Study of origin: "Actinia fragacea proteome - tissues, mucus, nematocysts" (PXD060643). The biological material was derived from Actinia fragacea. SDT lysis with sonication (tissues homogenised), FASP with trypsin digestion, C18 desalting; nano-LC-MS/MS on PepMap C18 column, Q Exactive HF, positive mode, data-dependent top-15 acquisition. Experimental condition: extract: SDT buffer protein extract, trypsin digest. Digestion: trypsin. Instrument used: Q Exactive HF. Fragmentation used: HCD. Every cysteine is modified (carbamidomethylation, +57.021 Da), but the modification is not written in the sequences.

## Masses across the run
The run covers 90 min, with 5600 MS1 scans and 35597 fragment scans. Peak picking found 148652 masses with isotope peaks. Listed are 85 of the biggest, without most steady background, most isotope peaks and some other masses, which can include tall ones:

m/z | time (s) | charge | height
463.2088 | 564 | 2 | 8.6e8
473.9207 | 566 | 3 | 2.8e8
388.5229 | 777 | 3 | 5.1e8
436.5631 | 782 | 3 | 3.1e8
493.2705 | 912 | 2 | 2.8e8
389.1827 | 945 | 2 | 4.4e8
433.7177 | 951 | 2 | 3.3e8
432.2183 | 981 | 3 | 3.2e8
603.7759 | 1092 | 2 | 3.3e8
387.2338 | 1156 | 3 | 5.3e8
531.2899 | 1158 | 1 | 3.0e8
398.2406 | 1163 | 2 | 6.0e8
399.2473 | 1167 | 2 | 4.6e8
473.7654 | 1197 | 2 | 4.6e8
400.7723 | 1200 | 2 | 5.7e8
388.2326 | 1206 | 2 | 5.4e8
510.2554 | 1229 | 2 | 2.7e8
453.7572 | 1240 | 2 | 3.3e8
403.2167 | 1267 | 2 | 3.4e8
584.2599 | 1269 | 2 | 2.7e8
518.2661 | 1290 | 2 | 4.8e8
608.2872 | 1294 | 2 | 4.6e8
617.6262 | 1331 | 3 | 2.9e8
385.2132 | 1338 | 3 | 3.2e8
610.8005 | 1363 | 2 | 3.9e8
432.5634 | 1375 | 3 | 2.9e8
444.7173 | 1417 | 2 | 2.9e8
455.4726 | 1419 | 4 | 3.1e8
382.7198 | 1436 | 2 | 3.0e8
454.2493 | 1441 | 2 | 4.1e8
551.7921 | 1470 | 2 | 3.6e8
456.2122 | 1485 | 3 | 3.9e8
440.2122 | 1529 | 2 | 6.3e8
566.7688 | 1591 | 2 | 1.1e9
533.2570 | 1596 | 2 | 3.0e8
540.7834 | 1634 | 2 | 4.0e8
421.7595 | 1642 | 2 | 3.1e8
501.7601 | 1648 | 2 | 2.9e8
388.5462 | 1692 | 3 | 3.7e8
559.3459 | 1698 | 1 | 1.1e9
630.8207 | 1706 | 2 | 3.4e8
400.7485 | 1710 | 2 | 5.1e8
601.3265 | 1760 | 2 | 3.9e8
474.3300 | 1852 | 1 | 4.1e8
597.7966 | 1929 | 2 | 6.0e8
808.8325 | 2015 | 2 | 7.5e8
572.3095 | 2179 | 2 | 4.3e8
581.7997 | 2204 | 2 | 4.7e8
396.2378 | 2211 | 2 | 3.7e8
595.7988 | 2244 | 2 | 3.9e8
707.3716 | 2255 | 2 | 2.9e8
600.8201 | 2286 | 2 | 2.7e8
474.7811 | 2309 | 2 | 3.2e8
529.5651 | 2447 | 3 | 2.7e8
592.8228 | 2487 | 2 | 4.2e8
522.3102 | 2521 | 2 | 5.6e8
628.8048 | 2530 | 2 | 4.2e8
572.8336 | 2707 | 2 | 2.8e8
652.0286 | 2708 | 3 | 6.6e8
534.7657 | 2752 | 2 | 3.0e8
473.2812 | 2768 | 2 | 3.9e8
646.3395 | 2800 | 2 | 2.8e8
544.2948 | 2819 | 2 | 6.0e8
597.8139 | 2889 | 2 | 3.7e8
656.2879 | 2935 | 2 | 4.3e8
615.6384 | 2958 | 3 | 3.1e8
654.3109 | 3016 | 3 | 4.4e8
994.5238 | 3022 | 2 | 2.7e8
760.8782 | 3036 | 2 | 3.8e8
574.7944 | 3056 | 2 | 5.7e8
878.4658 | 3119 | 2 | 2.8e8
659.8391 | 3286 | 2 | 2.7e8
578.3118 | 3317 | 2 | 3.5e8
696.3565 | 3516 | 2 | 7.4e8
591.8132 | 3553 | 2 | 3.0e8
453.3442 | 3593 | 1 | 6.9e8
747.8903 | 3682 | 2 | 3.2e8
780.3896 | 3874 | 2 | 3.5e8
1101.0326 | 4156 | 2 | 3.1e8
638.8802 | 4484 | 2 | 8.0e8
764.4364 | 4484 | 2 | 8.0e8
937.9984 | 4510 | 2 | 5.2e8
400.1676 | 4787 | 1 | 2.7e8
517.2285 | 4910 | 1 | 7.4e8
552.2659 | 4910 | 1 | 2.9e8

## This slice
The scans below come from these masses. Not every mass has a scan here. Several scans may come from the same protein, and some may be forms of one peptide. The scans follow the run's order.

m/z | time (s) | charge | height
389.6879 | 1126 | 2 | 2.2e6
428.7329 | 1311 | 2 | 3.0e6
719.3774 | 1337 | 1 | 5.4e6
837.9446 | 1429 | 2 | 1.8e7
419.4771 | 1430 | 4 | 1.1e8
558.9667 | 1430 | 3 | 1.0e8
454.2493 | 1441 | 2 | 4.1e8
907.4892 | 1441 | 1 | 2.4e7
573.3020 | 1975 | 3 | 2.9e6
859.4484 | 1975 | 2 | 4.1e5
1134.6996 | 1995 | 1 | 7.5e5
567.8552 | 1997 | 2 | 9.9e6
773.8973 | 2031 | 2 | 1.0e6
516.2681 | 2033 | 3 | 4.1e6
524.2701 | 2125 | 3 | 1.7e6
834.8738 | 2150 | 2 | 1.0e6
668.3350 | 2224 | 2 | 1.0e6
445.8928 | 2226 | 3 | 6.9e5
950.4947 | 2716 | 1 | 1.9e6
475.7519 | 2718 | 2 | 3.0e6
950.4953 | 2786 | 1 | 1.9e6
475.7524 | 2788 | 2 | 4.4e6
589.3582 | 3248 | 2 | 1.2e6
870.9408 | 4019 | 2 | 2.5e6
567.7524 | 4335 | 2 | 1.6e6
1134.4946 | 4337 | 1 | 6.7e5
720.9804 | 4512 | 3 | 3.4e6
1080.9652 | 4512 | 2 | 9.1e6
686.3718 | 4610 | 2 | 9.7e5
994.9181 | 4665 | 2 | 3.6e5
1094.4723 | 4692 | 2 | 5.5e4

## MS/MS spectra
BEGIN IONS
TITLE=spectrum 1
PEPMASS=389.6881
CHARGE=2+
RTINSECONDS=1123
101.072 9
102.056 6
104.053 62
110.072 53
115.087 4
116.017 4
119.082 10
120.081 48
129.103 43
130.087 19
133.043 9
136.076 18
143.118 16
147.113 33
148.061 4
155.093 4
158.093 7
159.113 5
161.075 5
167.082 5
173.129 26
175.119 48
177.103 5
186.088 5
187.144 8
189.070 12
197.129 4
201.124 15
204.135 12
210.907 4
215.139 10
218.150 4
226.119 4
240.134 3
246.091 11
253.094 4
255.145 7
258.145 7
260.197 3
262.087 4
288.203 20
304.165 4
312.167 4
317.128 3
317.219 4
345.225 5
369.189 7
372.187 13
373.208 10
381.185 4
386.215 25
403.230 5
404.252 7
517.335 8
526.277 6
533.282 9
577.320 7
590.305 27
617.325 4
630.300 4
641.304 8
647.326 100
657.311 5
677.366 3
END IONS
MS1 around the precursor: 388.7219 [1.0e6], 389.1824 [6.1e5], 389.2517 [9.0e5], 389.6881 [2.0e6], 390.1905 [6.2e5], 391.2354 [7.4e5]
ID: MGGFGGPR (99%)
Protein: Heterogeneous nuclear ribonucleoprotein H3-like isoform X2 (LOC116303941, A0A6P8IT26, Actinia tenebrosa)
Ions assigned: 104.053 (Imm-M) | 120.081 (Imm-F) | 158.093 (y1-NH3) | 161.075 (a2) | 175.119 (y1) | 189.070 (b2) | 246.091 (b3) | 255.145 (y2-NH3) | 312.167 (y3-NH3) | 369.189 (y4-NH3) | 386.215 (y4) | 533.282 (y5) | 590.305 (y6) | 630.300 (y7-NH3) | 647.326 (y7)

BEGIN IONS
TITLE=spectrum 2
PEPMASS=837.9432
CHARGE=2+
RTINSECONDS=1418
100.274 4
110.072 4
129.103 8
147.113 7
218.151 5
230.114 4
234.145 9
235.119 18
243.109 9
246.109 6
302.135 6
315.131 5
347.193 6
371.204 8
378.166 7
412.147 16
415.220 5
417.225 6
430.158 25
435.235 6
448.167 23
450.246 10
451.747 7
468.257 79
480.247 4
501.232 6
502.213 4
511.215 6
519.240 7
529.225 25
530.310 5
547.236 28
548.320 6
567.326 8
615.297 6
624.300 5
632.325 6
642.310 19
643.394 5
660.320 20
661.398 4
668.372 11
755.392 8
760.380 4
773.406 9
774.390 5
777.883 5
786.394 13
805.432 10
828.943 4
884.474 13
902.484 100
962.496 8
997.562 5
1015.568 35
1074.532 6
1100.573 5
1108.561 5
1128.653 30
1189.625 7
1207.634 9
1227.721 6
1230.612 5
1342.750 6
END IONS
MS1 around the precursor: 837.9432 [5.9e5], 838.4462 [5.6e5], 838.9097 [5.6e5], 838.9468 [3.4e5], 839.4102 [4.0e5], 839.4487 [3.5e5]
ID: SGTSDVILPHTVPHSK (99%)
Protein: DELTA-actitoxin-Afr1c (A0A515MEN7, Actinia fragacea)
Ions assigned: 110.072 (Imm-H) | 129.103 (y1-H2O) | 147.113 (y1) | 234.145 (y2) | 235.119 (internal PH) | 246.109 (b3) | 302.135 (internal SDV) | 315.131 (b4-H2O) | 371.204 (y3) | 415.220 (internal SDVI) | 430.158 (b5-H2O) | 435.235 (internal PHTV) | 448.167 (b5) | 450.246 (y4-H2O) | 451.747 (y8 2+) | 468.257 (y4) | 519.240 (a6) | 529.225 (b6-H2O) | 547.236 (b6) | 567.326 (y5) | 632.325 (a7) | 642.310 (b7-H2O) | 660.320 (b7) | 668.372 (y6) | 755.392 (b8-H2O) | 773.406 (b8) | 805.432 (y7) | 828.943 (precursor-H2O 2+) | 884.474 (y8-H2O) | 902.484 (y8) | 997.562 (y9-H2O) | 1015.568 (y9) | 1108.561 (b11) | 1128.653 (y10) | 1189.625 (b12-H2O) | 1207.634 (b12) | 1227.721 (y11) | 1342.750 (y12)

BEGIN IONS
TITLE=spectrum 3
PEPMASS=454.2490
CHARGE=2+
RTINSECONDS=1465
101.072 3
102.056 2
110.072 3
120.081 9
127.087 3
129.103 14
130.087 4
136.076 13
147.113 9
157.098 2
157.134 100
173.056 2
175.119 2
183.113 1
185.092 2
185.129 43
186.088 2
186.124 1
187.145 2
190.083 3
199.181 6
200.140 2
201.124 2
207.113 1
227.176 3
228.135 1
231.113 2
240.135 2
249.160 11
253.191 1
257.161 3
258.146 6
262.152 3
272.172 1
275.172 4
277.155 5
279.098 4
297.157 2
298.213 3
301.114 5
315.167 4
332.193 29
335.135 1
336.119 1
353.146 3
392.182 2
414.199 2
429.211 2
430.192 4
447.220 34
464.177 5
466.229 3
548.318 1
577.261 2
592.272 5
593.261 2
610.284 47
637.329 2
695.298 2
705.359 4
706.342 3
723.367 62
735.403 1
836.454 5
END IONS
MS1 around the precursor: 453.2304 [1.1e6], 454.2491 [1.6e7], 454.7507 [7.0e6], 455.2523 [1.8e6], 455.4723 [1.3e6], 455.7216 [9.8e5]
ID: ALLYDGQK (99%)
Protein: DELTA-actitoxin-Afr1c (A0A515MEN7, Actinia fragacea)
Ions assigned: 101.072 (Imm-Q) | 129.103 (y1-H2O) | 130.087 (y1-NH3) | 136.076 (Imm-Y) | 147.113 (y1) | 157.134 (a2) | 173.056 (internal DG) | 185.129 (b2) | 186.088 (internal GQ) | 199.181 (internal LL-CO) | 227.176 (internal LL) | 249.160 (internal LY-CO) | 257.161 (y2-H2O) | 258.146 (y2-NH3) | 275.172 (y2) | 277.155 (internal LY) | 279.098 (internal YD) | 298.213 (b3) | 301.114 (internal DGQ) | 315.167 (y3-NH3) | 332.193 (y3) | 336.119 (internal YDG) | 392.182 (internal LYD) | 429.211 (y4-H2O) | 430.192 (y4-NH3) | 447.220 (y4) | 464.177 (internal YDGQ) | 592.272 (y5-H2O) | 593.261 (y5-NH3) | 610.284 (y5) | 705.359 (y6-H2O) | 706.342 (y6-NH3) | 723.367 (y6) | 836.454 (y7)

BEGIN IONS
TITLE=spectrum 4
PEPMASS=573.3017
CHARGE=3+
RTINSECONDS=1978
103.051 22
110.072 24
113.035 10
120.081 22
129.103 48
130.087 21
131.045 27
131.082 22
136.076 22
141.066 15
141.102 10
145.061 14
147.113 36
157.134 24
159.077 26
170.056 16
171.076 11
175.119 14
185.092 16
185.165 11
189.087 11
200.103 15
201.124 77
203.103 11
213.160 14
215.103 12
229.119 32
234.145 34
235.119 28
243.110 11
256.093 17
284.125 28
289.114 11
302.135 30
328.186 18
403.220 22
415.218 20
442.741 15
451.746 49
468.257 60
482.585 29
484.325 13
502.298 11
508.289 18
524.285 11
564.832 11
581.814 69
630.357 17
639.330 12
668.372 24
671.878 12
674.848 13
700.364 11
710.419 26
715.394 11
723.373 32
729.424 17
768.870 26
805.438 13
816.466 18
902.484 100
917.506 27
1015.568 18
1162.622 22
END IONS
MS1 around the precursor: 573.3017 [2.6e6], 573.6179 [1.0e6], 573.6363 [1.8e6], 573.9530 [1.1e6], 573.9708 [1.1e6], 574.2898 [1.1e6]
Relative to scan 2, this peptide measures about 43.01 Da heavier. Shared peaks include scan 2's y1, y2, y4, y6, y7, y8, y8 2+ and y9. Moved by the same mass: that scan's b3 to 289.114.
ID: (+43.01)-SGTSDVILPHTVPHSK (90%)
Protein: DELTA-actitoxin-Afr1c (A0A515MEN7, Actinia fragacea)
Ions assigned: 103.051 (a1) | 110.072 (Imm-H) | 129.103 (y1-H2O) | 130.087 (y1-NH3) | 131.045 (b1) | 147.113 (y1) | 170.056 (b2-H2O) | 234.145 (y2) | 284.125 (internal SDV-H2O) | 289.114 (b3) | 302.135 (internal SDV) | 328.186 (internal DVI) | 403.220 (y7 2+) | 415.218 (internal SDVI) | 442.741 (y8-H2O 2+) | 451.746 (y8 2+) | 468.257 (y4) | 508.289 (y9 2+) | 564.832 (y10 2+) | 668.372 (y6) | 671.878 (y12 2+) | 715.394 (y13 2+) | 805.438 (y7) | 902.484 (y8) | 1015.568 (y9)

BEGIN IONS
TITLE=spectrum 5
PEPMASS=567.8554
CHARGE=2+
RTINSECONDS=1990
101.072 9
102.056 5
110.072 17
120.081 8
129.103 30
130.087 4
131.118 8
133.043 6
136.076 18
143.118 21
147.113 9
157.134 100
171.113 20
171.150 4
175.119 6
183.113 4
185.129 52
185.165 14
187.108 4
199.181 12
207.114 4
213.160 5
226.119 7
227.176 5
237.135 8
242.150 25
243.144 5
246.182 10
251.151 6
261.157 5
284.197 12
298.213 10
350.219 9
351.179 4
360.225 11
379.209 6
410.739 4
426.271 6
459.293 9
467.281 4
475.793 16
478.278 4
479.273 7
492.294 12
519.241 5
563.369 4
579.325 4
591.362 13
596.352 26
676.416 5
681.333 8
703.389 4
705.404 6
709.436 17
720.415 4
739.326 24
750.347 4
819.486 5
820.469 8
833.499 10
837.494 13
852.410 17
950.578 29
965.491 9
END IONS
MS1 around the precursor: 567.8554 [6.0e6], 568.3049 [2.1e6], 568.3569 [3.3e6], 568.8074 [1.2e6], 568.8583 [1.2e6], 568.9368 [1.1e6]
ID: AILQIHVNKV (99%)
Protein: DELTA-actitoxin-Afr1c (A0A515MEN7, Actinia fragacea)
Ions assigned: 101.072 (Imm-Q) | 110.072 (Imm-H) | 157.134 (a2) | 185.129 (b2) | 199.181 (internal IL-CO) | 227.176 (internal IL) | 237.135 (internal HV) | 242.150 (internal LQ) | 243.144 (internal NK) | 246.182 (y2) | 251.151 (internal IH) | 298.213 (b3) | 350.219 (internal IHV) | 351.179 (internal HVN) | 360.225 (y3) | 379.209 (internal QIH) | 410.739 (y7-NH3 2+) | 426.271 (b4) | 459.293 (y4) | 467.281 (y8-NH3 2+) | 475.793 (y8 2+) | 478.278 (internal QIHV) | 479.273 (internal HVNK) | 492.294 (internal LQIH) | 579.325 (y5-NH3) | 596.352 (y5) | 676.416 (b6) | 709.436 (y6) | 820.469 (y7-NH3) | 837.494 (y7) | 950.578 (y8)

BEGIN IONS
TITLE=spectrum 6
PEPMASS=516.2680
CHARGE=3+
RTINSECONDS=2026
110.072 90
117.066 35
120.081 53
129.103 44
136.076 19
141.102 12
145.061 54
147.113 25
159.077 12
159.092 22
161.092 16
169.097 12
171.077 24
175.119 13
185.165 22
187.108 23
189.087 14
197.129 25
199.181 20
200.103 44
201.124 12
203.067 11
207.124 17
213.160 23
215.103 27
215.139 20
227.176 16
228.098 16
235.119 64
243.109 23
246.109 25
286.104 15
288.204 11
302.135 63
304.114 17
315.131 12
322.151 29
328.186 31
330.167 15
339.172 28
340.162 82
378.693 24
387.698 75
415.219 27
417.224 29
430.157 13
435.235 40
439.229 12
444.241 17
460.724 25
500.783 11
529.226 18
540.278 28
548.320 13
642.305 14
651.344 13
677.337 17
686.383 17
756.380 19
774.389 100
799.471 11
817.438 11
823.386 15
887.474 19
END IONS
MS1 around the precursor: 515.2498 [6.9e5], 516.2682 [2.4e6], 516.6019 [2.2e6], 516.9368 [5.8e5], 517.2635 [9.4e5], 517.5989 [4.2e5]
Relative to scan 2, the neutral mass is about 128.09 Da lighter. The peaks in common include scan 2's b3. Shifted by that mass: scan 2's y3 to 243.109 (y2 here), y4 to 340.162 (y3 here), y5 to 439.229 (y4 here), y6 to 540.278 (y5 here), y7 to 677.337 (y6 here).
ID: SGTSDVILPHTVPHS (99%)
Protein: DELTA-actitoxin-Afr1c (A0A515MEN7, Actinia fragacea)
Ions assigned: 110.072 (Imm-H) | 117.066 (a2) | 145.061 (b2) | 159.077 (internal GT) | 161.092 (internal TS-CO) | 171.077 (internal TS-H2O) | 185.165 (internal VI-CO) | 187.108 (internal DV-CO) | 189.087 (internal TS) | 197.129 (internal VP) | 199.181 (internal IL-CO) | 201.124 (internal TV) | 203.067 (internal SD) | 207.124 (internal PH-CO) | 213.160 (internal VI) | 215.103 (internal DV) | 227.176 (internal IL) | 228.098 (b3-H2O) | 235.119 (internal PH) | 243.109 (y2) | 246.109 (b3) | 286.104 (internal TSD-H2O) | 302.135 (internal SDV) | 304.114 (internal TSD) | 315.131 (b4-H2O) | 322.151 (y3-H2O) | 328.186 (internal DVI) | 330.167 (y6-H2O 2+) | 339.172 (y6 2+) | 340.162 (y3) | 378.693 (y7-H2O 2+) | 387.698 (y7 2+) | 415.219 (internal SDVI) | 430.157 (b5-H2O) | 435.235 (y8-H2O 2+) | 439.229 (y4) | 444.241 (y8 2+) | 500.783 (y9 2+) | 529.226 (b6-H2O) | 540.278 (y5) | 642.305 (b7-H2O) | 651.344 (y12 2+) | 677.337 (y6) | 756.380 (y7-H2O) | 774.389 (y7) | 887.474 (y8)

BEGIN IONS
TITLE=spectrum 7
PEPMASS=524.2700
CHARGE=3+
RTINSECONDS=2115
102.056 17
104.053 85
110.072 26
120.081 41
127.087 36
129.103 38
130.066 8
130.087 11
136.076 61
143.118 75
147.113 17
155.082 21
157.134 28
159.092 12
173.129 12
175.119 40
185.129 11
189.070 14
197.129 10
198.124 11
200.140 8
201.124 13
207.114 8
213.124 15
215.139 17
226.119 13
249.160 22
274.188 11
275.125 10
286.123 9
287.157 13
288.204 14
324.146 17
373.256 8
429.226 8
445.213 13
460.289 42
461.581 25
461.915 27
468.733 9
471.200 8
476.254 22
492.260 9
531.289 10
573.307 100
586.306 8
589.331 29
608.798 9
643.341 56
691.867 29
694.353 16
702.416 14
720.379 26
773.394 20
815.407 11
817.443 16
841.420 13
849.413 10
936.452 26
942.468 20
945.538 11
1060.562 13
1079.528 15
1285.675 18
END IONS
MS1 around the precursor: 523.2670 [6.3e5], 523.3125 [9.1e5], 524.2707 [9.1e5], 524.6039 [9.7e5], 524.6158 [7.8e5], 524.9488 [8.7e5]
ID: MGPPQDKDLESVVR (99%)
Protein: Heterogeneous nuclear ribonucleoprotein H3-like isoform X2 (LOC116303941, A0A6P8IT26, Actinia tenebrosa)
Ions assigned: 102.056 (Imm-E) | 104.053 (Imm-M) | 175.119 (y1) | 189.070 (b2) | 274.188 (y2) | 286.123 (b3) | 373.256 (y3) | 460.289 (y4) | 461.581 (y12 3+) | 461.915 (y12 3+ 13C) | 586.306 (y10-NH3 2+) | 589.331 (y5) | 643.341 (y11 2+) | 691.867 (y12 2+) | 702.416 (y6) | 720.379 (y13 2+) | 817.443 (y7) | 945.538 (y8) | 1060.562 (y9) | 1285.675 (y11)

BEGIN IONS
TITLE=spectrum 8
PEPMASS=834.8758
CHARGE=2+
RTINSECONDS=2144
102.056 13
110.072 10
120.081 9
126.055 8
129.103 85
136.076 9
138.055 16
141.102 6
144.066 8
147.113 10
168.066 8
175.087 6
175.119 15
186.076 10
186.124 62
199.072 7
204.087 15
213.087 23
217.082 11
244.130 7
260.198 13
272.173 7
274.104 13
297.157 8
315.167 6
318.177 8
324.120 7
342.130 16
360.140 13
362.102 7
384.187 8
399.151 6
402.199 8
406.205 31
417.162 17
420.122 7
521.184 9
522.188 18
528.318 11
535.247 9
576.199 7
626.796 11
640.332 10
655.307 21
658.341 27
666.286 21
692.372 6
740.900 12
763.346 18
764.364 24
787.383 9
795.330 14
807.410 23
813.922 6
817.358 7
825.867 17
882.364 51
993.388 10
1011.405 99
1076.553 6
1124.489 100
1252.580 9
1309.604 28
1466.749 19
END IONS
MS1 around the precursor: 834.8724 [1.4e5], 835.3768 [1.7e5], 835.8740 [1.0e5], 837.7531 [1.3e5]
ID: (+42.01)-TSEGKIESEMEGSSR (99%)
Protein: Heterogeneous nuclear ribonucleoprotein H3-like isoform X2 (LOC116303941, A0A6P8IT26, Actinia tenebrosa)
Ions assigned: 102.056 (Imm-E) | 144.066 (b1) | 175.119 (y1) | 186.124 (internal GK) | 199.072 (internal SE-H2O) | 213.087 (b2-H2O) | 217.082 (internal SE) | 274.104 (internal SEG) | 297.157 (internal EGK-H2O) | 315.167 (internal EGK) | 342.130 (b3-H2O) | 360.140 (b3) | 399.151 (b4-H2O) | 402.199 (internal SEGK) | 406.205 (y4) | 417.162 (b4) | 535.247 (y5) | 626.796 (y11 2+) | 640.332 (b6-H2O) | 655.307 (y12 2+) | 658.341 (b6) | 666.286 (y6) | 763.346 (y14 2+) | 787.383 (b7) | 795.330 (y7) | 825.867 (precursor-H2O 2+) | 882.364 (y8) | 993.388 (y9-H2O) | 1011.405 (y9) | 1124.489 (y10) | 1252.580 (y11) | 1309.604 (y12)

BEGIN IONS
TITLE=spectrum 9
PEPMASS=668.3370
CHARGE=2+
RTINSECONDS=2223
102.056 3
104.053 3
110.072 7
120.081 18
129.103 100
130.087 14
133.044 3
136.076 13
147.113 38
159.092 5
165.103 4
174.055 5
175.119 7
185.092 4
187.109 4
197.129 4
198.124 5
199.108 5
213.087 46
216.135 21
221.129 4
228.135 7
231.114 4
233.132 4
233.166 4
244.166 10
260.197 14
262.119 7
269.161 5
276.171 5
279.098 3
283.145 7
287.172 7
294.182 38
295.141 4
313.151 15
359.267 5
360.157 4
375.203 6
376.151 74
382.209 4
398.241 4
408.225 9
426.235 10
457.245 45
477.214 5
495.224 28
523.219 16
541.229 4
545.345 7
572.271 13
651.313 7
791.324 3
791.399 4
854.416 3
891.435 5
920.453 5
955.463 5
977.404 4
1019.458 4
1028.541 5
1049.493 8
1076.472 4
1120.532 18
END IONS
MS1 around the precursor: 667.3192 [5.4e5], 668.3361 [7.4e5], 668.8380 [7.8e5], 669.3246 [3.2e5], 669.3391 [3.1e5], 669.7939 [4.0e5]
ID: SKAEEMDWVIK (99%)
Protein: Heterogeneous nuclear ribonucleoprotein H3-like isoform X2 (LOC116303941, A0A6P8IT26, Actinia tenebrosa)
Ions assigned: 102.056 (Imm-E) | 104.053 (Imm-M) | 129.103 (y1-H2O) | 130.087 (y1-NH3) | 147.113 (y1) | 159.092 (Imm-W) | 198.124 (b2-H2O) | 199.108 (b2-NH3) | 216.135 (b2) | 260.197 (y2) | 269.161 (b3-H2O) | 287.172 (b3) | 359.267 (y3) | 545.345 (y4) | 791.324 (b7) | 920.453 (y7) | 977.404 (b8) | 1049.493 (y8) | 1076.472 (b9) | 1120.532 (y9)

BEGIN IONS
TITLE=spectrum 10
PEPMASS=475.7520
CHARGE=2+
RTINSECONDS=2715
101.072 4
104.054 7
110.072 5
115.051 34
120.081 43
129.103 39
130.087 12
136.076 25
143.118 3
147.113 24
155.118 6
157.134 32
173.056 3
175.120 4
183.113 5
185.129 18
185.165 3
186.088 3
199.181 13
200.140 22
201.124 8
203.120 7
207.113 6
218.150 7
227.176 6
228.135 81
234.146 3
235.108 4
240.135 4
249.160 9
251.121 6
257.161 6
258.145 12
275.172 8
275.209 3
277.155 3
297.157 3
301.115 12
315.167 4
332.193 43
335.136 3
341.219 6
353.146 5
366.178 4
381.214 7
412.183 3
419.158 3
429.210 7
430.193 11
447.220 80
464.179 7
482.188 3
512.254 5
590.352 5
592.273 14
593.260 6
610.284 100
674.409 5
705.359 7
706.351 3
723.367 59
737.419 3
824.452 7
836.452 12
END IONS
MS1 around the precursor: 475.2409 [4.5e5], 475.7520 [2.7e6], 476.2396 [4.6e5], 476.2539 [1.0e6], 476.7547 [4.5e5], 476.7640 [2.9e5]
Against scan 3, the neutral mass is about 43.01 Da heavier. Recurring here: that scan's y1, y2, y3, y4, y5, y6 and y7. Shifted by that mass: scan 3's b2 to 228.135, b3 to 341.219.
ID: (+43.01)-ALLYDGQK (90%)
Protein: DELTA-actitoxin-Afr1c (A0A515MEN7, Actinia fragacea)
Ions assigned: 101.072 (Imm-Q) | 115.051 (b1) | 129.103 (y1-H2O) | 130.087 (y1-NH3) | 136.076 (Imm-Y) | 147.113 (y1) | 173.056 (internal DG) | 186.088 (internal GQ) | 199.181 (internal LL-CO) | 200.140 (a2) | 227.176 (internal LL) | 228.135 (b2) | 249.160 (internal LY-CO) | 257.161 (y2-H2O) | 258.145 (y2-NH3) | 275.172 (y2) | 277.155 (internal LY) | 301.115 (internal DGQ) | 315.167 (y3-NH3) | 332.193 (y3) | 341.219 (b3) | 429.210 (y4-H2O) | 430.193 (y4-NH3) | 447.220 (y4) | 464.179 (internal YDGQ) | 592.273 (y5-H2O) | 593.260 (y5-NH3) | 610.284 (y5) | 705.359 (y6-H2O) | 723.367 (y6) | 836.452 (y7)

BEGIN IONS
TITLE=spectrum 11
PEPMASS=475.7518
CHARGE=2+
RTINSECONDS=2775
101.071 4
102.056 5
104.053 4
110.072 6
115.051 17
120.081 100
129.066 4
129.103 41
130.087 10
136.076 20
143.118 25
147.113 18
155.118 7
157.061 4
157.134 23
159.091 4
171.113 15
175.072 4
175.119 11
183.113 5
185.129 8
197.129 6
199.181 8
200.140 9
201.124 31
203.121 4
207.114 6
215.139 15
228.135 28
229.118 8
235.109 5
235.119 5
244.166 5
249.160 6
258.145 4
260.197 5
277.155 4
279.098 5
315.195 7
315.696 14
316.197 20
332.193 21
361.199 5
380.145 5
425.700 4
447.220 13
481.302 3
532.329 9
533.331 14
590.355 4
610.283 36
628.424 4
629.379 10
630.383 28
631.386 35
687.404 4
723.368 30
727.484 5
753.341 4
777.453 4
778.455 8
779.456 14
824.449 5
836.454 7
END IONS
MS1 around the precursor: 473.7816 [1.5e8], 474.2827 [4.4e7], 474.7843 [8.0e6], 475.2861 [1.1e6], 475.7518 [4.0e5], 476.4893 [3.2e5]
The same precursor as scan 10. Recurring here: scan 10's b1, b2, y1, y3, y4, y5, y6 and y7.
ID: (+43.01)-ALLYDGQK (90%)
Protein: DELTA-actitoxin-Afr1c (A0A515MEN7, Actinia fragacea)
Ions assigned: 101.071 (Imm-Q) | 115.051 (b1) | 129.103 (y1-H2O) | 130.087 (y1-NH3) | 136.076 (Imm-Y) | 147.113 (y1) | 200.140 (a2) | 228.135 (b2) | 258.145 (y2-NH3) | 332.193 (y3) | 447.220 (y4) | 610.283 (y5) | 723.368 (y6) | 836.454 (y7)

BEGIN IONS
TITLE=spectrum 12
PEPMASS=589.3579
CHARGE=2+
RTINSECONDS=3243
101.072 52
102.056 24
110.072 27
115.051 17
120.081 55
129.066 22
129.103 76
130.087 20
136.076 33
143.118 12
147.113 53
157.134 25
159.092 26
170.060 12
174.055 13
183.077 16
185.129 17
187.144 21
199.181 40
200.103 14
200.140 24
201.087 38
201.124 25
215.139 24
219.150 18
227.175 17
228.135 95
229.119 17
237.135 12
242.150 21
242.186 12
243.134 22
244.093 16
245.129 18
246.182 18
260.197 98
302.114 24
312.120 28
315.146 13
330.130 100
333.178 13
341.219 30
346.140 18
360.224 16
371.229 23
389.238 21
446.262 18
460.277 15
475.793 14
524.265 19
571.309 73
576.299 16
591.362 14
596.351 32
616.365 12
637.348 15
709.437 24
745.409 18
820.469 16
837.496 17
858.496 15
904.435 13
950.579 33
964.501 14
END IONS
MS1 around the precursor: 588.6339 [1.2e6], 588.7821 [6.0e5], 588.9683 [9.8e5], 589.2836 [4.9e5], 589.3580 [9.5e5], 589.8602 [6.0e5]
Against scan 5, the neutral mass is about 43.00 Da heavier. Shared peaks include that scan's y2, y3, y5, y6, y7, y8 and y8 2+. Moved by the same mass: scan 5's b2 to 228.135, b3 to 341.219.
ID: (+43.01)-AILQIHVNKV (85%)
Protein: DELTA-actitoxin-Afr1c (A0A515MEN7, Actinia fragacea)
Ions assigned: 101.072 (Imm-Q) | 110.072 (Imm-H) | 115.051 (b1) | 200.140 (a2) | 228.135 (b2) | 246.182 (y2) | 341.219 (b3) | 360.224 (y3) | 475.793 (y8 2+) | 596.351 (y5) | 709.437 (y6) | 820.469 (y7-NH3) | 837.496 (y7) | 950.579 (y8)

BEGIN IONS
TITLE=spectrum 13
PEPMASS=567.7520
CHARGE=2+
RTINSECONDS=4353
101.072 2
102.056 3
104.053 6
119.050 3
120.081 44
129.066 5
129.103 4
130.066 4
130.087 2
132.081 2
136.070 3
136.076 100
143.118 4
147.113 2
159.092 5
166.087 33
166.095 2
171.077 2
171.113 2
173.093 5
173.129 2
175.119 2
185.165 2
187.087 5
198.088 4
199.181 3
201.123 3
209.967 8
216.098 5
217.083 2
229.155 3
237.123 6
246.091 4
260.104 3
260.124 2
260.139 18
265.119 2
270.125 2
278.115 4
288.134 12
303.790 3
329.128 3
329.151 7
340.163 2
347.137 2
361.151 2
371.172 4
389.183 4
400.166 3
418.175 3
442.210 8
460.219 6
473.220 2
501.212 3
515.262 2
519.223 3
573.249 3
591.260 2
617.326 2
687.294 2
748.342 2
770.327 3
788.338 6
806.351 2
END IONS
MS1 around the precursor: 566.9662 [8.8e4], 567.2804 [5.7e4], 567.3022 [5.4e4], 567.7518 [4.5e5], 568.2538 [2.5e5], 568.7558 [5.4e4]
ID: TWTAMNTYF (99%)
Protein: DELTA-actitoxin-Afr1c (A0A515MEN7, Actinia fragacea)
Ions assigned: 104.053 (Imm-M) | 120.081 (Imm-F) | 136.076 (Imm-Y) | 159.092 (Imm-W) | 166.087 (y1) | 173.093 (internal TA) | 198.088 (internal NT-H2O) | 216.098 (internal NT) | 237.123 (internal TY-CO) | 246.091 (internal MN) | 260.139 (a2) | 265.119 (internal TY) | 270.125 (b2-H2O) | 288.134 (b2) | 329.128 (internal MNT-H2O) | 329.151 (y2) | 347.137 (internal MNT) | 371.172 (b3-H2O) | 389.183 (b3) | 418.175 (internal TAMN) | 442.210 (b4-H2O) | 460.219 (b4) | 573.249 (b5-H2O) | 591.260 (b5) | 687.294 (b6-H2O) | 788.338 (b7-H2O) | 806.351 (b7)

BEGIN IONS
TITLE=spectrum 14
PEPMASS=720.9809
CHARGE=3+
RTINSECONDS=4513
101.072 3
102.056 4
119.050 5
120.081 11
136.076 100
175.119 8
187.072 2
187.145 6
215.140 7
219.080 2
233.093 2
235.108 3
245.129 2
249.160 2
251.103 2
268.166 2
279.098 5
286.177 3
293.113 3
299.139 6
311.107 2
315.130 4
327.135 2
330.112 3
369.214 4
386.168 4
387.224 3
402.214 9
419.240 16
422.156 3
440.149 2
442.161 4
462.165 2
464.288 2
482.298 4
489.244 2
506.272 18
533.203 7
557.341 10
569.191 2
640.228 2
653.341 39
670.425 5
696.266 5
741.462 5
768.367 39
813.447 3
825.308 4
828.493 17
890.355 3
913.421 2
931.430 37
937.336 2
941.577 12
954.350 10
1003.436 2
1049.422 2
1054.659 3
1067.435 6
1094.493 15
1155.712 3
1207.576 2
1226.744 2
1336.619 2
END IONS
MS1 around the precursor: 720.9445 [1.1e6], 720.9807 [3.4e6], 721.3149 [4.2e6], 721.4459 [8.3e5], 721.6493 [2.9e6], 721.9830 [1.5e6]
ID: ADQAM(+15.99)YEELYYDFSPFR (99%)
Protein: DELTA-actitoxin-Afr1c (A0A515MEN7, Actinia fragacea)
Ions assigned: 101.072 (Imm-Q) | 102.056 (Imm-E) | 120.081 (Imm-F) | 136.076 (Imm-Y) | 175.119 (y1) | 187.072 (b2) | 219.080 (internal AM(+15.99)) | 235.108 (internal FS) | 245.129 (y4-NH3 2+) | 251.103 (internal YD-CO) | 279.098 (internal YD) | 293.113 (internal YE) | 299.139 (internal YY-CO) | 311.107 (internal M(+15.99)Y) | 315.130 (b3) | 327.135 (internal YY) | 386.168 (b4) | 402.214 (y3-NH3) | 419.240 (y3) | 422.156 (internal YEE) | 440.149 (internal M(+15.99)YE) | 442.161 (internal YYD) | 462.165 (internal DQAM(+15.99)) | 489.244 (y4-NH3) | 506.272 (y4) | 533.203 (b5) | 569.191 (internal M(+15.99)YEE) | 653.341 (y5) | 696.266 (b6) | 768.367 (y6) | 825.308 (b7) | 890.355 (b8-CH4SO) | 913.421 (y7-H2O) | 931.430 (y7) | 954.350 (b8) | 1003.436 (b9-CH4SO) | 1049.422 (b9-H2O) | 1067.435 (b9) | 1094.493 (y8) | 1207.576 (y9) | 1336.619 (y10)

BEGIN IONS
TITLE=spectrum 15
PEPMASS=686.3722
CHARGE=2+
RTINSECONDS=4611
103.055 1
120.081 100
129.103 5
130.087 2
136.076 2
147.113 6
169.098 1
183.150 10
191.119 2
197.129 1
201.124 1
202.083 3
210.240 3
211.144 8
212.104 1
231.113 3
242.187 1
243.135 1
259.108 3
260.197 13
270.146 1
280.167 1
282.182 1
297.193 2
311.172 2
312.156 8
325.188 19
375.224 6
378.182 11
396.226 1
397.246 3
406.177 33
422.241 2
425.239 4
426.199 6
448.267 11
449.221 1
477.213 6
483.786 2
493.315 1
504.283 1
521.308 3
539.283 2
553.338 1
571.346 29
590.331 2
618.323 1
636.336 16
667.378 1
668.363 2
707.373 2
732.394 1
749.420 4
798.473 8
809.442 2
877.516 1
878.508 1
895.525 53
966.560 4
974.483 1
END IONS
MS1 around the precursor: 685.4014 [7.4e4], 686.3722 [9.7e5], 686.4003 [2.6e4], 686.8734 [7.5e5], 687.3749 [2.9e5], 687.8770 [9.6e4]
ID: (-17.03)-QFFAPLNPVDIK (99%)
Protein: Heterogeneous nuclear ribonucleoprotein H3-like isoform X2 (LOC116303941, A0A6P8IT26, Actinia tenebrosa)
Ions assigned: 120.081 (Imm-F) | 129.103 (y1-H2O) | 130.087 (y1-NH3) | 147.113 (y1) | 169.098 (internal AP) | 183.150 (internal PL-CO) | 197.129 (internal PV) | 211.144 (internal PL) | 212.104 (internal NP) | 231.113 (a2) | 242.187 (y2-H2O) | 259.108 (b2) | 260.197 (y2) | 282.182 (internal APL) | 311.172 (internal NPV) | 312.156 (internal PVD) | 325.188 (internal PLN) | 375.224 (y3) | 378.182 (a3) | 396.226 (internal APLN) | 406.177 (b3) | 422.241 (internal PLNP) | 425.239 (internal PVDI) | 426.199 (internal NPVD) | 448.267 (y8 2+) | 449.221 (a4) | 477.213 (b4) | 483.786 (y9 2+) | 521.308 (internal PLNPV) | 553.338 (y5-H2O) | 571.346 (y5) | 636.336 (internal PLNPVD) | 667.378 (y6-H2O) | 668.363 (y6-NH3) | 798.473 (y7) | 877.516 (y8-H2O) | 878.508 (y8-NH3) | 895.525 (y8) | 966.560 (y9)

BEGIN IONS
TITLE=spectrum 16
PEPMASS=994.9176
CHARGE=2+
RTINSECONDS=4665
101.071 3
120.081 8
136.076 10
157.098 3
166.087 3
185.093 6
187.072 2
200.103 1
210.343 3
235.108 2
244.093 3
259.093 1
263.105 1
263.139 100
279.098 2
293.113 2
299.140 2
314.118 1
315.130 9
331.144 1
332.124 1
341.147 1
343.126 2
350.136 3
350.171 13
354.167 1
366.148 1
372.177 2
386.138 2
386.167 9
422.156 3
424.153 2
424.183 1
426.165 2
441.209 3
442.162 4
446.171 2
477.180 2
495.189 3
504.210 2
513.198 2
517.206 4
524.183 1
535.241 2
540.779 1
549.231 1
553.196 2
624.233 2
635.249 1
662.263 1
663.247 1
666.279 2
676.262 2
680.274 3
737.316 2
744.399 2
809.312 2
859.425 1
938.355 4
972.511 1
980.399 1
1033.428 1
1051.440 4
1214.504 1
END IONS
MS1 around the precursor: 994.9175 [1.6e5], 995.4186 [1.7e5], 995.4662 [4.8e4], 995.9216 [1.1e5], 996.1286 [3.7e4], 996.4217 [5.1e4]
Relative to scan 14, this peptide measures about 172.10 Da lighter. Recurring here: that scan's b2, b3 and b4.
ID: ADQAMYEELYYDFSPF (99%)
Protein: DELTA-actitoxin-Afr1c (A0A515MEN7, Actinia fragacea)
Ions assigned: 101.071 (Imm-Q) | 120.081 (Imm-F) | 136.076 (Imm-Y) | 157.098 (internal SP-CO) | 166.087 (y1) | 185.093 (internal SP) | 187.072 (b2) | 200.103 (internal QA) | 235.108 (internal FS) | 244.093 (internal DQ) | 259.093 (internal EE) | 263.105 (internal DF) | 263.139 (y2) | 279.098 (internal YD) | 293.113 (internal YE) | 315.130 (b3) | 331.144 (internal QAM) | 332.124 (internal DFS-H2O) | 350.136 (internal DFS) | 350.171 (y3) | 354.167 (internal EEL-H2O) | 366.148 (internal AMY) | 372.177 (internal EEL) | 386.167 (b4) | 422.156 (internal YEE) | 424.153 (internal MYE) | 426.165 (internal YDF) | 442.162 (internal YYD) | 446.171 (internal DQAM) | 495.189 (internal AMYE) | 513.198 (internal YDFS) | 517.206 (b5) | 535.241 (internal YEEL) | 553.196 (internal MYEE) | 662.263 (b6-H2O) | 663.247 (b6-NH3) | 680.274 (b6) | 809.312 (b7) | 938.355 (b8) | 1033.428 (b9-H2O) | 1051.440 (b9) | 1214.504 (b10)

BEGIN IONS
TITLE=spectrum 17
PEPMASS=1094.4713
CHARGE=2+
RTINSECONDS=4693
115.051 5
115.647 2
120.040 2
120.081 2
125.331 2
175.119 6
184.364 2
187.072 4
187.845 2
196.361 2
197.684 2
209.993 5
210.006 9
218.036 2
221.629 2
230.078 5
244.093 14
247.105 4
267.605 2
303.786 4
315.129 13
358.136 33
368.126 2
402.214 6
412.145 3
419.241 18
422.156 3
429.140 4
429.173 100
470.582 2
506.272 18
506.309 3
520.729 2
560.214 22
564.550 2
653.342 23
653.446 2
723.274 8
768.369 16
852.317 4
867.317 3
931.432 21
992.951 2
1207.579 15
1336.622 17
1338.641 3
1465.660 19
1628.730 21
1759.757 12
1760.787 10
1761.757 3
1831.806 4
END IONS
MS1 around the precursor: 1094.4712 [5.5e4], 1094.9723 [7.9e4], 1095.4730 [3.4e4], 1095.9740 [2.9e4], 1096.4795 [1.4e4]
Compared with scan 14, the neutral mass is about 27.01 Da heavier. Shared peaks include scan 14's y1, y3, y4, y5, y6, y7, y9 and y10. Shifted by that mass: scan 14's b5 to 560.214, b6 to 723.274, b7 to 852.317.
ID: (+43.01)-ADQAMYEELYYDFSPFR (90%)
Protein: DELTA-actitoxin-Afr1c (A0A515MEN7, Actinia fragacea)
Ions assigned: 115.051 (b1) | 120.081 (Imm-F) | 175.119 (y1) | 230.078 (b2) | 244.093 (internal DQ) | 315.129 (internal DQA) | 358.136 (b3) | 402.214 (y3-NH3) | 412.145 (b4-NH3) | 419.241 (y3) | 422.156 (internal YEE) | 429.173 (b4) | 506.272 (y4) | 560.214 (b5) | 653.342 (y5) | 723.274 (b6) | 768.369 (y6) | 852.317 (b7) | 931.432 (y7) | 1207.579 (y9) | 1336.622 (y10) | 1465.660 (y11) | 1628.730 (y12) | 1759.757 (y13)

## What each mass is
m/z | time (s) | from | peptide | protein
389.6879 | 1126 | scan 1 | MGGFGGPR | Heterogeneous nuclear ribonucleoprotein H3-like isoform X2 (A0A6P8IT26)
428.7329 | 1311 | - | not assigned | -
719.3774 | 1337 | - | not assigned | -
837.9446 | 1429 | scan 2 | SGTSDVILPHTVPHSK | DELTA-actitoxin-Afr1c (A0A515MEN7)
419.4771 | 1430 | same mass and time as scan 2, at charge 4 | SGTSDVILPHTVPHSK | DELTA-actitoxin-Afr1c (A0A515MEN7)
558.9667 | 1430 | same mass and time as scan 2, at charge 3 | SGTSDVILPHTVPHSK | DELTA-actitoxin-Afr1c (A0A515MEN7)
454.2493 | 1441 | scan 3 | ALLYDGQK | DELTA-actitoxin-Afr1c (A0A515MEN7)
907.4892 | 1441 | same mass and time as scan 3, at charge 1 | ALLYDGQK | DELTA-actitoxin-Afr1c (A0A515MEN7)
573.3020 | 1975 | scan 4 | (+43.01)-SGTSDVILPHTVPHSK | DELTA-actitoxin-Afr1c (A0A515MEN7)
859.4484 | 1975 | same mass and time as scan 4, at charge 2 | (+43.01)-SGTSDVILPHTVPHSK | DELTA-actitoxin-Afr1c (A0A515MEN7)
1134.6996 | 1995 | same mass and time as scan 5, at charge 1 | AILQIHVNKV | DELTA-actitoxin-Afr1c (A0A515MEN7)
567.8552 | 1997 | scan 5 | AILQIHVNKV | DELTA-actitoxin-Afr1c (A0A515MEN7)
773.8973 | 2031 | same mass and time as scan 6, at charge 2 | SGTSDVILPHTVPHS | DELTA-actitoxin-Afr1c (A0A515MEN7)
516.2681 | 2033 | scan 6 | SGTSDVILPHTVPHS | DELTA-actitoxin-Afr1c (A0A515MEN7)
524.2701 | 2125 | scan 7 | MGPPQDKDLESVVR | Heterogeneous nuclear ribonucleoprotein H3-like isoform X2 (A0A6P8IT26)
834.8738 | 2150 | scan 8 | (+42.01)-TSEGKIESEMEGSSR | Heterogeneous nuclear ribonucleoprotein H3-like isoform X2 (A0A6P8IT26)
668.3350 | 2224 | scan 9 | SKAEEMDWVIK | Heterogeneous nuclear ribonucleoprotein H3-like isoform X2 (A0A6P8IT26)
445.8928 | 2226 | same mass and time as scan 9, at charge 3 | SKAEEMDWVIK | Heterogeneous nuclear ribonucleoprotein H3-like isoform X2 (A0A6P8IT26)
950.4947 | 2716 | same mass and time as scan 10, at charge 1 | (+43.01)-ALLYDGQK | DELTA-actitoxin-Afr1c (A0A515MEN7)
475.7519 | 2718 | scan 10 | (+43.01)-ALLYDGQK | DELTA-actitoxin-Afr1c (A0A515MEN7)
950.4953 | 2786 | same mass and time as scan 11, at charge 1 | (+43.01)-ALLYDGQK | DELTA-actitoxin-Afr1c (A0A515MEN7)
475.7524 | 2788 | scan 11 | (+43.01)-ALLYDGQK | DELTA-actitoxin-Afr1c (A0A515MEN7)
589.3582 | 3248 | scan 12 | (+43.01)-AILQIHVNKV | DELTA-actitoxin-Afr1c (A0A515MEN7)
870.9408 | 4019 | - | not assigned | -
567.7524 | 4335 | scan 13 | TWTAMNTYF | DELTA-actitoxin-Afr1c (A0A515MEN7)
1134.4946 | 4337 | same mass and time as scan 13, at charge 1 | TWTAMNTYF | DELTA-actitoxin-Afr1c (A0A515MEN7)
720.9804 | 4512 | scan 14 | ADQAM(+15.99)YEELYYDFSPFR | DELTA-actitoxin-Afr1c (A0A515MEN7)
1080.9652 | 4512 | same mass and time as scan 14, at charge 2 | ADQAM(+15.99)YEELYYDFSPFR | DELTA-actitoxin-Afr1c (A0A515MEN7)
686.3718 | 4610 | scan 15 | (-17.03)-QFFAPLNPVDIK | Heterogeneous nuclear ribonucleoprotein H3-like isoform X2 (A0A6P8IT26)
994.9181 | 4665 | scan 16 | ADQAMYEELYYDFSPF | DELTA-actitoxin-Afr1c (A0A515MEN7)
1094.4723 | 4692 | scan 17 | (+43.01)-ADQAMYEELYYDFSPFR | DELTA-actitoxin-Afr1c (A0A515MEN7)

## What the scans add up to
- Scans 1, 7, 8, 9 and 15: 5 peptides of Heterogeneous nuclear ribonucleoprotein H3-like isoform X2 (LOC116303941, A0A6P8IT26, Actinia tenebrosa). These scans cover residues 2-16, 95-105, 107-120, 217-224 and 316-327 of its 598 residues.
- Scans 2, 3, 4, 5, 6, 10, 11, 12, 13, 14, 16 and 17: 7 peptides of DELTA-actitoxin-Afr1c (A0A515MEN7, Actinia fragacea). These scans cover residues 44-52, 54-77, 128-144 and 170-179 of its 179 residues.